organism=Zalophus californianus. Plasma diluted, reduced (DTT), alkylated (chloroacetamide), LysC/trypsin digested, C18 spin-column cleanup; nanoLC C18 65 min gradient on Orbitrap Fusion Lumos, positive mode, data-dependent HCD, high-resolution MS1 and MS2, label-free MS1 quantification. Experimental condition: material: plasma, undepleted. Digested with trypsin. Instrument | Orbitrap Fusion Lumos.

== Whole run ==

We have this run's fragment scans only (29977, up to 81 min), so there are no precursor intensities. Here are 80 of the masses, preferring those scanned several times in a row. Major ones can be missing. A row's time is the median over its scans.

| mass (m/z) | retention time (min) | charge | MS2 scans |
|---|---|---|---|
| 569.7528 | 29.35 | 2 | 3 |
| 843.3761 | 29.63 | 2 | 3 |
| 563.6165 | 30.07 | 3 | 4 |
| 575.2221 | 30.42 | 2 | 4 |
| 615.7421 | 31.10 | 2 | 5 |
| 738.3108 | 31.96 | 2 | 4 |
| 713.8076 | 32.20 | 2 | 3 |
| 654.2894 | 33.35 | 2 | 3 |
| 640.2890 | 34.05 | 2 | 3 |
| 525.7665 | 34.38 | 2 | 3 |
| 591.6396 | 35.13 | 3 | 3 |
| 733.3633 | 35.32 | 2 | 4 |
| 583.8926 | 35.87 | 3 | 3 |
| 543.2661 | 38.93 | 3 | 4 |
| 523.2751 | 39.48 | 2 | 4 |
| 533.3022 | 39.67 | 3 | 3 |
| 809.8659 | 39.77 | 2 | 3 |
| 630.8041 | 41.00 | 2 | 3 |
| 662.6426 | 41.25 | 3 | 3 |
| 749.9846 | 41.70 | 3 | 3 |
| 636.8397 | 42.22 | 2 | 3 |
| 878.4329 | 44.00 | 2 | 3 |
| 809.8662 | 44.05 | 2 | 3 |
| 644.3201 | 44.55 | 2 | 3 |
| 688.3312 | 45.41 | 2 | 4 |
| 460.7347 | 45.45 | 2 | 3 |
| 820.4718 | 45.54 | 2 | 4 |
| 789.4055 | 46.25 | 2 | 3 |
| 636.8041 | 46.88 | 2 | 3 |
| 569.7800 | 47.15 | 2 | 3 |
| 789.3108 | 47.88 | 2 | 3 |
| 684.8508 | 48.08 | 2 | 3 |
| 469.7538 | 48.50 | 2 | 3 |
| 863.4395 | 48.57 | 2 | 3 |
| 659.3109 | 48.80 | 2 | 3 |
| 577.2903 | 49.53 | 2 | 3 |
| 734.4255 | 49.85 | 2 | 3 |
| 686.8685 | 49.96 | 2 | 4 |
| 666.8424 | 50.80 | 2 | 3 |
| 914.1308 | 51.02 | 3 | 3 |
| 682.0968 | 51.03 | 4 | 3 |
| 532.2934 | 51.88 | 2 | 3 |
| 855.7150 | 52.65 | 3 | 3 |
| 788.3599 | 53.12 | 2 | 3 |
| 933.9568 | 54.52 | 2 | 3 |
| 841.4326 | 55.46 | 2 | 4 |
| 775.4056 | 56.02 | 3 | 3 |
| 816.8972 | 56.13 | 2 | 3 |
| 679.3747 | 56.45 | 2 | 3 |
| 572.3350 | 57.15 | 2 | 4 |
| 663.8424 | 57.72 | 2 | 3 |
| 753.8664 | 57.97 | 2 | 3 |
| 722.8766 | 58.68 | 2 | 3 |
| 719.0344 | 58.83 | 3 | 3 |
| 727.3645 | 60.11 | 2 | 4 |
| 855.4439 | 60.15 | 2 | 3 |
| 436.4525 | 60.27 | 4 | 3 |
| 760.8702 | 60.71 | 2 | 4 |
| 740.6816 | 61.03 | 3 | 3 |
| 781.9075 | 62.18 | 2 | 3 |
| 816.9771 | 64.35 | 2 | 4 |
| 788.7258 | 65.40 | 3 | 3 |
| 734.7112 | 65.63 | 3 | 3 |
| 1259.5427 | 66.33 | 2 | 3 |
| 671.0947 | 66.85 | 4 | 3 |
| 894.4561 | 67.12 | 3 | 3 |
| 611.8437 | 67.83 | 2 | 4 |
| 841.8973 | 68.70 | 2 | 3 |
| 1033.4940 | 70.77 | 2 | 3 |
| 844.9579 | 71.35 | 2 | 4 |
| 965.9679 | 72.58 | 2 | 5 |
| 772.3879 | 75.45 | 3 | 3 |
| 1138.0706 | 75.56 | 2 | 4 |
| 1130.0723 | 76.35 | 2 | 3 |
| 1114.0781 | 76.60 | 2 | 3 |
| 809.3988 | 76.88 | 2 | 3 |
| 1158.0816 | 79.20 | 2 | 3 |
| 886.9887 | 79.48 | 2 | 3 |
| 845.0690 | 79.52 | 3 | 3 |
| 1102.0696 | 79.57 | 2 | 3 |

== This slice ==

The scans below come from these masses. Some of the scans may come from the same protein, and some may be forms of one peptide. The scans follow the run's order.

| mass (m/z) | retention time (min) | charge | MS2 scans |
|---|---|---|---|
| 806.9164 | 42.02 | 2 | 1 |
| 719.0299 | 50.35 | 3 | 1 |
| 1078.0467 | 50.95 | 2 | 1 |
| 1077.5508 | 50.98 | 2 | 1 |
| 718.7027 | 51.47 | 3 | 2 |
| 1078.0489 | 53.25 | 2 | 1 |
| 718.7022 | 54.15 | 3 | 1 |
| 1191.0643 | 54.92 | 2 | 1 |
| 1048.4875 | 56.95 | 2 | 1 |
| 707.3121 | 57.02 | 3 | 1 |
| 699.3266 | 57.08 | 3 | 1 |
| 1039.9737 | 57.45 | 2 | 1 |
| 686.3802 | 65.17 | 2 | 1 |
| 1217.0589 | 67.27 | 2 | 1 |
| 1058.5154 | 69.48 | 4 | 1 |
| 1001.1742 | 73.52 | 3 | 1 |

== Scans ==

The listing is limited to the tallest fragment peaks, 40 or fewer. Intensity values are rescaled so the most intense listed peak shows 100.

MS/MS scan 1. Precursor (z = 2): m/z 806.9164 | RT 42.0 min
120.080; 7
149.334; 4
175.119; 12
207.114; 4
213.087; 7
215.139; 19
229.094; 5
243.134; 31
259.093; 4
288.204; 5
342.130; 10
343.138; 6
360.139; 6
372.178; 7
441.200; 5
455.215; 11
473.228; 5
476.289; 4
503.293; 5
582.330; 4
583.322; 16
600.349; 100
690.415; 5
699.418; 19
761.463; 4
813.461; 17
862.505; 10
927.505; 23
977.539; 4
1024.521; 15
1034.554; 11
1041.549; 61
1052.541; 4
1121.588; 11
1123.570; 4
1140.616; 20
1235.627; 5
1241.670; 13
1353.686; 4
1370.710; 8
Fragment assignments: 175.119 y1 +R, 288.204 y2 +L, 503.293 y4 +TN, 600.349 y5 +P, 699.418 y6 +V, 813.461 y7 +N, 927.505 y8 +N, 1041.549 y9 +N, 1140.616 y10 +V, 1241.670 y11 +T, 1370.710 y12 +E, 243.134 b2 +IE, 372.178 b3 +E, 473.228 b4 +T, 583.322 y5-NH3, 1024.521 y9-NH3, 1353.686 y12-NH3, 455.215 b4-H2O, 215.139 a2, 229.094 internal-NN, 259.093 internal-EE, 342.130 internal-EET-H2O, 343.138 internal-NNN, 360.139 internal-EET
Possible peptides:
* IEETVNNNVPTNLR, probability 0.99
Source protein: Fibrinogen beta chain (FGB, A0A6J2DE39)

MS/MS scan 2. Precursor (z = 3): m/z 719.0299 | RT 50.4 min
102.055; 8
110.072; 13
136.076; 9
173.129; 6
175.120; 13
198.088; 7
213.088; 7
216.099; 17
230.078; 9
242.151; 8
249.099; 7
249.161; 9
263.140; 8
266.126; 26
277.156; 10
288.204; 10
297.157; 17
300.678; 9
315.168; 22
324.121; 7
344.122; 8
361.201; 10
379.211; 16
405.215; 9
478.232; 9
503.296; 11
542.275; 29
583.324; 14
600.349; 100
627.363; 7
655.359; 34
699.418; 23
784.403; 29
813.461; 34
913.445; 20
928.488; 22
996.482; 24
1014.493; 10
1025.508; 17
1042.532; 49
Relative to scan 1, the neutral mass is about 542.25 Da heavier. Recurring here: scan 1's y1, y2, y4, y5, y6 and y7.
Fragment assignments: 175.120 y1 +R, 288.204 y2 +L, 503.296 y4 +TN, 600.349 y5 +P, 300.678 y5^2, 699.418 y6 +V, 813.461 y7 +N, 928.488 y8 +N(+0.98), 1042.532 y9 +N, 266.126 b2 +HQ, 379.211 b3 +L, 542.275 b4 +Y, 655.359 b5 +I, 784.403 b6 +E, 913.445 b7 +E, 1014.493 b8 +T, 583.324 y5-NH3, 1025.508 y9-NH3, 249.099 b2-NH3, 361.201 b3-H2O, 996.482 b8-H2O, 627.363 a5, 198.088 internal-TN-H2O, 216.099 internal-TN, 230.078 internal-NN(+0.98), 242.151 internal-QL, 249.161 internal-LY-CO, 277.156 internal-LY, 297.157 internal-TVN-H2O, 315.168 internal-TVN, 344.122 internal-NN(+0.98)N, 405.215 internal-QLY, 102.055 Imm-E, 110.072 Imm-H, 136.076 Imm-Y
Possible peptides:
* HQLYIEETVNN(+0.98)NVPTNLR, probability 0.95
Source protein: Fibrinogen beta chain (FGB, A0A6J2DE39)

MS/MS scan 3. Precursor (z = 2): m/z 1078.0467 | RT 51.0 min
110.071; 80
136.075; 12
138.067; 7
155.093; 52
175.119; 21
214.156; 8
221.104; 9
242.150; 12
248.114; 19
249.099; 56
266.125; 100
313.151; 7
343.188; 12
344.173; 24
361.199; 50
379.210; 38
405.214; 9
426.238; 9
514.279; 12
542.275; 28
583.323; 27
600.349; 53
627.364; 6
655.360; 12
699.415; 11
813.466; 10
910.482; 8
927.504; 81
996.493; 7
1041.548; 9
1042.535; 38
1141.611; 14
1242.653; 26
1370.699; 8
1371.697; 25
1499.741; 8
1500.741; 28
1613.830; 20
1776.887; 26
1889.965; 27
Same neutral mass as scan 2, at another charge. A modification may sit on another residue here, which would move the fragments between the two sites. Recurring here: scan 2's b3, b4, b5, y1, y5, y6, y7 and y9.
Fragment assignments: 175.119 y1 +R, 600.349 y5, 699.415 y6 +V, 813.466 y7 +N, 927.504 y8 +N, 1042.535 y9 +N(+0.98), 1141.611 y10 +V, 1242.653 y11 +T, 1371.697 y12 +E, 1500.741 y13 +E, 1613.830 y14 +I, 1776.887 y15 +Y, 1889.965 y16 +L, 266.125 b2 +HQ, 379.210 b3 +L, 542.275 b4 +Y, 655.360 b5 +I, 583.323 y5-NH3, 910.482 y8-NH3, 248.114 b2-H2O, 249.099 b2-NH3, 361.199 b3-H2O, 996.493 b8-H2O, 514.279 a4, 627.364 a5, 214.156 internal-QL-CO, 242.150 internal-QL, 313.151 internal-PTN, 405.214 internal-QLY, 426.238 internal-PTNL, 110.071 Imm-H, 136.075 Imm-Y
Possible peptides:
* HQLYIEETVN(+0.98)NNVPTNLR, probability 0.98
Source protein: Fibrinogen beta chain (FGB, A0A6J2DE39)

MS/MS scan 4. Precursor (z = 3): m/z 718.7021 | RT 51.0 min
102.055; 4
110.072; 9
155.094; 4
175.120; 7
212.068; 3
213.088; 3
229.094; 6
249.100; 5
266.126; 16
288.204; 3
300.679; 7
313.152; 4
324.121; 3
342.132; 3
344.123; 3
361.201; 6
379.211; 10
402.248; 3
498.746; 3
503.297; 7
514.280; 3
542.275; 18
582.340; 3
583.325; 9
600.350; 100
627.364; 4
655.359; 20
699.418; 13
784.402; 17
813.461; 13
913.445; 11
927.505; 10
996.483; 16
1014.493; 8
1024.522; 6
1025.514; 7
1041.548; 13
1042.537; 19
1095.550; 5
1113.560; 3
Against scan 2, this peptide measures about 0.98 Da lighter. Shared peaks include scan 2's b8, y1, y2, y4, y5, y5^2, y6 and y7. Moved by the same mass: scan 2's y8 to 927.505, y9 to 1041.548.
Fragment assignments: 175.120 y1 +R, 288.204 y2 +L, 402.248 y3 +N, 503.297 y4 +T, 600.350 y5 +P, 300.679 y5^2, 699.418 y6 +V, 813.461 y7 +N, 927.505 y8 +N, 1041.548 y9 +N, 266.126 b2 +HQ, 379.211 b3 +L, 542.275 b4 +Y, 655.359 b5 +I, 784.402 b6 +E, 913.445 b7 +E, 1014.493 b8 +T, 1113.560 b9 +V, 582.340 y5-H2O, 583.325 y5-NH3, 1024.522 y9-NH3, 249.100 b2-NH3, 361.201 b3-H2O, 996.483 b8-H2O, 498.746 b8-H2O^2, 1095.550 b9-H2O, 514.280 a4, 627.364 a5, 229.094 internal-NN, 313.152 internal-PTN, 102.055 Imm-E, 110.072 Imm-H
Possible peptides:
* HQLYIEETVNNNVPTNLR, probability 0.99
Source protein: Fibrinogen beta chain (FGB, A0A6J2DE39)

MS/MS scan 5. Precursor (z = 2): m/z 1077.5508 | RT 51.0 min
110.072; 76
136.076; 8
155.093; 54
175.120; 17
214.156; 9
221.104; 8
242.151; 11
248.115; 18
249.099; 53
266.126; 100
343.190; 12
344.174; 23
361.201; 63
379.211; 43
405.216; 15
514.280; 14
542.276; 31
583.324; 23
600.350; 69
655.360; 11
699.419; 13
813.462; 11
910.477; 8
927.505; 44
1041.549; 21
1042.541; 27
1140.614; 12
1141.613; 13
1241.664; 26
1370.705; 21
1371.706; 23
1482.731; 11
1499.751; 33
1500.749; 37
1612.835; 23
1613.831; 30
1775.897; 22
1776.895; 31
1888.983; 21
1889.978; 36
The same neutral mass as scan 4, in a different charge state and at about the same time. Shared peaks include that scan's b4, b5, y1, y5, y6, y7, y8 and y9.
Fragment assignments: 175.120 y1 +R, 600.350 y5, 699.419 y6 +V, 813.462 y7 +N, 927.505 y8 +N, 1041.549 y9 +N, 1140.614 y10 +V, 1241.664 y11 +T, 1370.705 y12 +E, 1499.751 y13 +E, 1612.835 y14 +I, 1775.897 y15 +Y, 1888.983 y16 +L, 266.126 b2 +HQ, 379.211 b3 +L, 542.276 b4 +Y, 655.360 b5 +I, 583.324 y5-NH3, 910.477 y8-NH3, 1482.731 y13-NH3, 248.115 b2-H2O, 249.099 b2-NH3, 361.201 b3-H2O, 514.280 a4, 214.156 internal-QL-CO, 242.151 internal-QL, 405.216 internal-QLY, 110.072 Imm-H, 136.076 Imm-Y, 1141.613 y10+i, 1371.706 y12+i, 1500.749 y13+i, 1613.831 y14+i, 1776.895 y15+i, 1889.978 y16+i
Possible peptides:
* HQLYIEETVNNNVPTNLR, probability 0.99
Source protein: Fibrinogen beta chain (FGB, A0A6J2DE39)

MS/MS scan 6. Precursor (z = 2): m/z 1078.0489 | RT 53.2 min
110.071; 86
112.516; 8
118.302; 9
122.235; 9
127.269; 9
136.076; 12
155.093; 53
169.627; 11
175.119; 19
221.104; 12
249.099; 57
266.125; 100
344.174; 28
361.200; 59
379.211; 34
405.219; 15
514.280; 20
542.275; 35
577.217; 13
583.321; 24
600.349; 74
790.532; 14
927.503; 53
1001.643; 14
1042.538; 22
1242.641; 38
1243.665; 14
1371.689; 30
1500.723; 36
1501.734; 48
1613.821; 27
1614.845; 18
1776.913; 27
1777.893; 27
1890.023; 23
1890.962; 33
The same precursor as scan 3, but 2 min later. Recurring here: scan 3's y1, y5, y8, y9, y11, y12, y13 and y14.
Fragment assignments: 175.119 y1 +R, 600.349 y5, 927.503 y8 +NNV, 1042.538 y9 +N(+0.98), 1242.641 y11 +TV, 1371.689 y12 +E, 1500.723 y13 +E, 1613.821 y14 +I, 266.125 b2 +HQ, 379.211 b3 +L, 542.275 b4 +Y, 583.321 y5-NH3, 249.099 b2-NH3, 361.200 b3-H2O, 514.280 a4, 110.071 Imm-H, 136.076 Imm-Y, 1501.734 y13+i
Possible peptides:
* HQLYIEETVN(+0.98)NNVPTNLR, probability 0.90
Source protein: Fibrinogen beta chain (FGB, A0A6J2DE39)

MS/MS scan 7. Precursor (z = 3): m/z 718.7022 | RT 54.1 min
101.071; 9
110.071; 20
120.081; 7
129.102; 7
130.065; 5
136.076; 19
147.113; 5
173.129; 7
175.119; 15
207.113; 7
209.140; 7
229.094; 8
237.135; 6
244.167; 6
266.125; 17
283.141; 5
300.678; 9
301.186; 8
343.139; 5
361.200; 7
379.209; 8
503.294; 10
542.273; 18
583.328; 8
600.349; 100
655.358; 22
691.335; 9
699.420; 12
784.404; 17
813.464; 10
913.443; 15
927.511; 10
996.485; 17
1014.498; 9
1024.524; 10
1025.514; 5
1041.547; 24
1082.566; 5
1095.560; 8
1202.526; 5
Same precursor as scan 4, but 3 min later. Recurring here: that scan's y1, y4, y5, y5^2, y6, y7, y8 and y9.
Fragment assignments: 175.119 y1 +R, 503.294 y4 +TNL, 600.349 y5 +P, 300.678 y5^2, 699.420 y6 +V, 813.464 y7 +N, 927.511 y8 +N, 1041.547 y9 +N, 266.125 b2 +HQ, 379.209 b3 +L, 542.273 b4 +Y, 655.358 b5 +I, 784.404 b6 +E, 913.443 b7 +E, 1014.498 b8 +T, 583.328 y5-NH3, 1024.524 y9-NH3, 361.200 b3-H2O, 996.485 b8-H2O, 1095.560 b9-H2O, 229.094 internal-NN, 343.139 internal-NNN, 101.071 Imm-Q, 110.071 Imm-H, 136.076 Imm-Y
Possible peptides:
* HQLYIEETVNNNVPTNLR, probability 0.99
Source protein: Fibrinogen beta chain (FGB, A0A6J2DE39)

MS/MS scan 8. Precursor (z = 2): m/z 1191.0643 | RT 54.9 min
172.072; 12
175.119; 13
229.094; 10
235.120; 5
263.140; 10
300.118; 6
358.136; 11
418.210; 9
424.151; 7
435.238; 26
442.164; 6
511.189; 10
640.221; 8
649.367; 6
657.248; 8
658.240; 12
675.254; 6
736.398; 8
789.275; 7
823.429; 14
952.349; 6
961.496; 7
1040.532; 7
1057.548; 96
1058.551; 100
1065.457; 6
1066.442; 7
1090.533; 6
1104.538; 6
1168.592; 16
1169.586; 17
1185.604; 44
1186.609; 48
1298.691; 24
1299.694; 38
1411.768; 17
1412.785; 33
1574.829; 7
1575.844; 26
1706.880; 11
Fragment assignments: 175.119 y1 +R, 435.238 y3 +PY, 649.367 y5 +LT, 736.398 y6 +S, 823.429 y7 +S, 1057.548 y9 +PH, 1185.604 y10 +Q, 1298.691 y11 +I, 1411.768 y12 +L, 1574.829 y13 +Y, 961.496 y16^2 +SEM, 172.072 b2 +NG, 229.094 b3 +G, 358.136 b4 +E, 675.254 b7 +TSE, 418.210 y3-NH3, 1040.532 y9-NH3, 1168.592 y10-NH3, 442.164 b5-NH3, 657.248 b7-H2O, 658.240 b7-NH3, 789.275 b8-NH3, 952.349 b9-NH3, 235.120 internal-PH, 511.189 internal-SEMY, 1058.551 y9+i, 1169.586 y10-NH3+i, 1186.609 y10+i, 1299.694 y11+i, 1575.844 y13+i
Possible peptides:
* NGGETSEMYLIQPHSSLTPYR selected as M+1, probability 0.99
Source protein: Fibrinogen beta chain (FGB, A0A6J2DE39)

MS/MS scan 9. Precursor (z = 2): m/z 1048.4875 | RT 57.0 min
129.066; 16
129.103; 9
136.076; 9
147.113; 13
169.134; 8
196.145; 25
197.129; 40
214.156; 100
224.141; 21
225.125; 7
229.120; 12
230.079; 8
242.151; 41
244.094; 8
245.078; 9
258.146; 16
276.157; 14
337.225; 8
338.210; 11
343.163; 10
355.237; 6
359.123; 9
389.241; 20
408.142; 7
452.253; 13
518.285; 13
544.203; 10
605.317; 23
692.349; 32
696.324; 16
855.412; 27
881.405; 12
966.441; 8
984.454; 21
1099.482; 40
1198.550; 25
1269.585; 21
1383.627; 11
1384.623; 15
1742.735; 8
Fragment assignments: 147.113 y1 +K, 276.157 y2 +E, 389.241 y3 +L, 518.285 y4 +E, 605.317 y5 +S, 692.349 y6 +S, 855.412 y7 +Y, 984.454 y8 +E, 1099.482 y9 +D, 1198.550 y10 +V, 1269.585 y11 +A, 1383.627 y12 +N, 242.151 b2 +QI, 355.237 b3 +I, 129.103 y1-H2O, 258.146 y2-H2O, 966.441 y8-H2O, 224.141 b2-H2O, 225.125 b2-NH3, 337.225 b3-H2O, 338.210 b3-NH3, 452.253 b4-H2O, 696.324 b6-NH3, 881.405 b8-NH3, 214.156 a2, 229.120 internal-ID, 230.079 internal-DN, 244.094 internal-NE, 245.078 internal-DE, 343.163 internal-IDN, 359.123 internal-DNE, 408.142 internal-DEY, 136.076 Imm-Y, 1384.623 y12+i
Possible peptides:
* QIIDNENAVDEYSSELEK, probability 0.99
Source protein: Fibrinogen beta chain (FGB, A0A6J2DE39)

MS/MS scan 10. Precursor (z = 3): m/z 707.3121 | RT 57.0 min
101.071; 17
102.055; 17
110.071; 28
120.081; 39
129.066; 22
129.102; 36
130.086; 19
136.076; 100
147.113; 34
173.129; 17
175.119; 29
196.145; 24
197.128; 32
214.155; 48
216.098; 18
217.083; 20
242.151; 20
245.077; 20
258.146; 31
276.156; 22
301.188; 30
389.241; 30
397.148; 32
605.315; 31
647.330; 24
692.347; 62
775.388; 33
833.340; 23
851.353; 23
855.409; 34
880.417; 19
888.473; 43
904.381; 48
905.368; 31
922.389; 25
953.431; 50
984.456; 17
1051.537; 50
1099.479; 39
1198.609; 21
Compared with scan 9, the neutral mass is about 23.95 Da heavier. The peaks in common include that scan's y1, y2, y3, y5, y6, y7, y8 and y9.
Fragment assignments: 147.113 y1 +K, 276.156 y2 +E, 389.241 y3 +L, 605.315 y5 +SE, 692.347 y6 +S, 855.409 y7 +Y, 984.456 y8 +E, 1099.479 y9 +D, 242.151 b2 +QI, 851.353 b7, 922.389 b8 +A, 129.102 y1-H2O, 130.086 y1-NH3, 258.146 y2-H2O, 833.340 b7-H2O, 904.381 b8-H2O, 905.368 b8-NH3, 101.071 a1, 214.155 a2, 217.083 internal-SE, 245.077 internal-DE, 102.055 Imm-E, 136.076 Imm-Y
Possible peptides:
* QIIDNENAVDEYSSELEK with an aluminium ion in place of three protons (+23.958 Da) (unlocalised), probability 0.90
Source protein: Fibrinogen beta chain (FGB, A0A6J2DE39)

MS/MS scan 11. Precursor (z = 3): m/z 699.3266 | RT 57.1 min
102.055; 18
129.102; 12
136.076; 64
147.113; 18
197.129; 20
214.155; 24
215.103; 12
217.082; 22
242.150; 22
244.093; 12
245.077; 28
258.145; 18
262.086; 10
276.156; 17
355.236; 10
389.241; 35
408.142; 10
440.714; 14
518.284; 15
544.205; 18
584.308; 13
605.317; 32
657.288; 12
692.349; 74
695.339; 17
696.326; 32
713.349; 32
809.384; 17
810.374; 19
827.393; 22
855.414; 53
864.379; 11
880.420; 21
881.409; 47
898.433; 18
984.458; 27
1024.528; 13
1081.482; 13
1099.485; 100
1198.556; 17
The same neutral mass as scan 9, in a different charge state and at about the same time. Recurring here: that scan's y3, y4, y5, y6, y7, y8, y9 and y10.
Fragment assignments: 147.113 y1 +K, 276.156 y2 +E, 389.241 y3 +L, 518.284 y4 +E, 605.317 y5 +S, 692.349 y6 +S, 855.414 y7 +Y, 984.458 y8 +E, 1099.485 y9 +D, 1198.556 y10 +V, 242.150 b2 +QI, 355.236 b3 +I, 584.308 b5 +DN, 713.349 b6 +E, 827.393 b7 +N, 898.433 b8 +A, 129.102 y1-H2O, 258.145 y2-H2O, 1081.482 y9-H2O, 695.339 b6-H2O, 696.326 b6-NH3, 809.384 b7-H2O, 810.374 b7-NH3, 880.420 b8-H2O, 881.409 b8-NH3, 214.155 a2, 215.103 internal-VD, 217.082 internal-SE, 244.093 internal-NE, 245.077 internal-DE, 408.142 internal-DEY, 102.055 Imm-E, 136.076 Imm-Y
Possible peptides:
* QIIDNENAVDEYSSELEK, probability 0.99
Source protein: Fibrinogen beta chain (FGB, A0A6J2DE39)

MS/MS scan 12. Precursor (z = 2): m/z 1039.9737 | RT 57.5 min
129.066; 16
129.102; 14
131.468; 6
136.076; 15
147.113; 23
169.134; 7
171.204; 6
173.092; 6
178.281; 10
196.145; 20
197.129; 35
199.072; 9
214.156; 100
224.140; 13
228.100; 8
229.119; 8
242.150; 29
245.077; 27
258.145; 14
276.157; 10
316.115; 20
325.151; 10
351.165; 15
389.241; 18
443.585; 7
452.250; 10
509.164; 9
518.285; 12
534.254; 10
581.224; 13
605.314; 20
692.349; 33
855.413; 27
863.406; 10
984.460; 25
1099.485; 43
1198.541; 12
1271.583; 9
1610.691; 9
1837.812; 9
Against scan 11, this peptide measures about 17.03 Da lighter. Shared peaks include scan 11's y3, y4, y5, y6, y7, y8, y9 and y10.
Fragment assignments: 147.113 y1 +K, 276.157 y2 +E, 389.241 y3 +L, 518.285 y4 +E, 605.314 y5 +S, 692.349 y6 +S, 855.413 y7 +Y, 984.460 y8 +E, 1099.485 y9 +D, 1198.541 y10 +V, 129.102 y1-H2O, 258.145 y2-H2O, 1837.812 y16-NH3, 863.406 b8-H2O, 197.129 a2, 229.119 internal-ID, 245.077 internal-DE, 136.076 Imm-Y
Possible peptides:
* (-17.03)-QIIDNENAVDEYSSELEK, probability 0.99
Source protein: Fibrinogen beta chain (FGB, A0A6J2DE39)

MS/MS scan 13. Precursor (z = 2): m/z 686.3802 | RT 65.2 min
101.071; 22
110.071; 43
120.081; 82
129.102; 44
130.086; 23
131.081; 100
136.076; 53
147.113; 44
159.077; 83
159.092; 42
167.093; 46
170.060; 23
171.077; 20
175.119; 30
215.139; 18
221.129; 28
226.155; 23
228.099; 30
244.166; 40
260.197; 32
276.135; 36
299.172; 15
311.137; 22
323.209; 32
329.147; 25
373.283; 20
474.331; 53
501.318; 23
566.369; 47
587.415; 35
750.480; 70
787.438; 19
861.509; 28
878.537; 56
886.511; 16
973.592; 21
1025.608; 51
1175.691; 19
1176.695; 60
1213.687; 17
Fragment assignments: 147.113 y1 +K, 260.197 y2 +L, 373.283 y3 +L, 474.331 y4 +T, 587.415 y5 +I, 750.480 y6 +Y, 878.537 y7 +Q, 1025.608 y8 +F, 1213.687 y10 +ST, 159.077 b2 +SA, 129.102 y1-H2O, 130.086 y1-NH3, 861.509 y7-NH3, 228.099 b3-H2O, 329.147 b4-H2O, 131.081 a2, 215.139 internal-IT, 276.135 internal-FQ, 101.071 Imm-Q, 120.081 Imm-F, 136.076 Imm-Y
Possible peptides:
* SASTFQYITLLK, probability 0.99
Source protein: Fibrinogen beta chain (FGB, A0A6J2DE39)

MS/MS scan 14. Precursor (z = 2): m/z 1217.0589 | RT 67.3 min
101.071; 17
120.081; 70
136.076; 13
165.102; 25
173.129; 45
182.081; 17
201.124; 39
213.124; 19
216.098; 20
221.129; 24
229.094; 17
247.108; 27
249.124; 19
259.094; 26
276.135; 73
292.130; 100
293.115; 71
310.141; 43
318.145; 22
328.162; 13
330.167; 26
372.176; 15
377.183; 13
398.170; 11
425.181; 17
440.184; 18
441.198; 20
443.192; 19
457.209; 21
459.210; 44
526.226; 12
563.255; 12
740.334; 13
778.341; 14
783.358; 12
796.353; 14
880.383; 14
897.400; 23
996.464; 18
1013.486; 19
Fragment assignments: 182.081 y1 +Y, 310.141 y2 +Q, 457.209 y3 +F, 201.124 b2 +SI, 330.167 b3 +E, 459.210 b4 +E, 1013.486 b9, 292.130 y2-H2O, 293.115 y2-NH3, 440.184 y3-NH3, 441.198 b4-H2O, 783.358 b7-NH3, 897.400 b8-NH3, 996.464 b9-NH3, 173.129 a2, 216.098 internal-SQ, 221.129 internal-TF-CO, 229.094 internal-NN, 249.124 internal-TF, 259.094 internal-EE, 276.135 internal-FQ, 328.162 internal-NNV, 372.176 internal-IEE, 377.183 internal-TFQ, 101.071 Imm-Q, 120.081 Imm-F, 136.076 Imm-Y
Possible peptides:
* SIEELNNNVESVSQSSASTFQY, probability 0.90
Source protein: Fibrinogen beta chain (FGB, A0A6J2DE39)

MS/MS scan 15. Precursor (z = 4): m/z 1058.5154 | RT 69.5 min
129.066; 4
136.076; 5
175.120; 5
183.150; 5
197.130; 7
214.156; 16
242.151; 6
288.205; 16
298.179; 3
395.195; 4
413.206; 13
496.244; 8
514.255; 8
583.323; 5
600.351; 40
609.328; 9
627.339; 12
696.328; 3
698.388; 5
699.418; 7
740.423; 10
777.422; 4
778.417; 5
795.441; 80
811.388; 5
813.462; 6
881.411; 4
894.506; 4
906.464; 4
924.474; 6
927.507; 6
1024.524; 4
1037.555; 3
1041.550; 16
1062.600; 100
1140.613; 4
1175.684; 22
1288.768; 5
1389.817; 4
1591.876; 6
Relative to scan 5, the neutral mass is about 2076.95 Da heavier. Recurring here: scan 5's y1, y5, y6, y7, y8, y9 and y10.
Fragment assignments: 175.120 y1 +R, 288.205 y2 +L, 600.351 y5 +PTN, 699.418 y6 +V, 813.462 y7 +N, 927.507 y8 +N, 1041.550 y9 +N, 1140.613 y10 +V, 242.151 b2 +QI, 583.323 y5-NH3, 1024.524 y9-NH3, 696.328 b6-NH3, 881.411 b8-NH3, 214.156 a2, 197.130 internal-VP, 298.179 internal-VPT, 136.076 Imm-Y
Possible peptides:
* QIIDNENAVDEYSSELEKHQLYIEETVNNNVPTNLR, probability 0.90
Source protein: Fibrinogen beta chain (FGB, A0A6J2DE39)

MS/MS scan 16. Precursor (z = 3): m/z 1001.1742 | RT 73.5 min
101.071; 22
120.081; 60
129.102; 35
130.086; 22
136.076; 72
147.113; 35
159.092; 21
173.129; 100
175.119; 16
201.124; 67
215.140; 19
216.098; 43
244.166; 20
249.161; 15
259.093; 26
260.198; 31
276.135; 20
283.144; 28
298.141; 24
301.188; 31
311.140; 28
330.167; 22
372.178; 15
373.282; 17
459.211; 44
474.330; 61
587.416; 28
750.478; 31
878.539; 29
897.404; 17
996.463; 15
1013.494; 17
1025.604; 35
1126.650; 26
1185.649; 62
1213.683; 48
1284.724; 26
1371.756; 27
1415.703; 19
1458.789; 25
Against scan 14, this peptide measures about 568.40 Da heavier. Shared peaks include that scan's b2, b3, b4 and b9. Moved by the same mass: that scan's y1 to 750.478 (y6 here), y2 to 878.539 (y7 here), y3 to 1025.604 (y8 here).
Fragment assignments: 147.113 y1 +K, 260.198 y2 +L, 373.282 y3 +L, 474.330 y4 +T, 587.416 y5 +I, 750.478 y6 +Y, 878.539 y7 +Q, 1025.604 y8 +F, 1126.650 y9 +T, 1213.683 y10 +S, 1284.724 y11 +A, 1371.756 y12 +S, 1458.789 y13 +S, 201.124 b2 +SI, 330.167 b3 +E, 459.211 b4 +E, 1013.494 b9, 129.102 y1-H2O, 130.086 y1-NH3, 897.404 b8-NH3, 996.463 b9-NH3, 173.129 a2, 215.140 internal-IT, 216.098 internal-SQ, 259.093 internal-EE, 276.135 internal-FQ, 372.178 internal-IEE, 101.071 Imm-Q, 120.081 Imm-F, 136.076 Imm-Y
Possible peptides:
* SIEELNNNVESVSQSSASTFQYITLLK, probability 0.99
Source protein: Fibrinogen beta chain (FGB, A0A6J2DE39)

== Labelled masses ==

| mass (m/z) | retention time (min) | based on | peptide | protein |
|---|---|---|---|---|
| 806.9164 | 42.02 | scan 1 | IEETVNNNVPTNLR | FGB |
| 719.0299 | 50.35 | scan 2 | HQLYIEETVNN(+0.98)NVPTNLR | FGB |
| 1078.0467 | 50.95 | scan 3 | HQLYIEETVN(+0.98)NNVPTNLR | FGB |
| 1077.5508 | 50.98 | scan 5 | HQLYIEETVNNNVPTNLR | FGB |
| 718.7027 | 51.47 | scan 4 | HQLYIEETVNNNVPTNLR | FGB |
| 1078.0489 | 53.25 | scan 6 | HQLYIEETVN(+0.98)NNVPTNLR | FGB |
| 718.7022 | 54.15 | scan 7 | HQLYIEETVNNNVPTNLR | FGB |
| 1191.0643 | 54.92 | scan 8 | NGGETSEMYLIQPHSSLTPYR selected as M+1 | FGB |
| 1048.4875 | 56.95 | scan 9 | QIIDNENAVDEYSSELEK | FGB |
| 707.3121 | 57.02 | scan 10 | QIIDNENAVDEYSSELEK plus an aluminium ion in place of three protons (+23.958 Da), site not determined | FGB |
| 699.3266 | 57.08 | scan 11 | QIIDNENAVDEYSSELEK | FGB |
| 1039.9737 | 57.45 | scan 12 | (-17.03)-QIIDNENAVDEYSSELEK | FGB |
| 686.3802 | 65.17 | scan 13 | SASTFQYITLLK | FGB |
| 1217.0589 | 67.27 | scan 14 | SIEELNNNVESVSQSSASTFQY | FGB |
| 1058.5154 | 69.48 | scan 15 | QIIDNENAVDEYSSELEKHQLYIEETVNNNVPTNLR | FGB |
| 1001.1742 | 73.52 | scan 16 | SIEELNNNVESVSQSSASTFQYITLLK | FGB |

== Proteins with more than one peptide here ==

- Scans 1, 2, 3, 4, 5, 6, 7, 8, 9, 10, 11, 12, 13, 14, 15 and 16: 8 peptides of Fibrinogen beta chain (FGB, A0A6J2DE39). These scans cover residues 119-145, 154-189 and 240-260 of its 484 residues.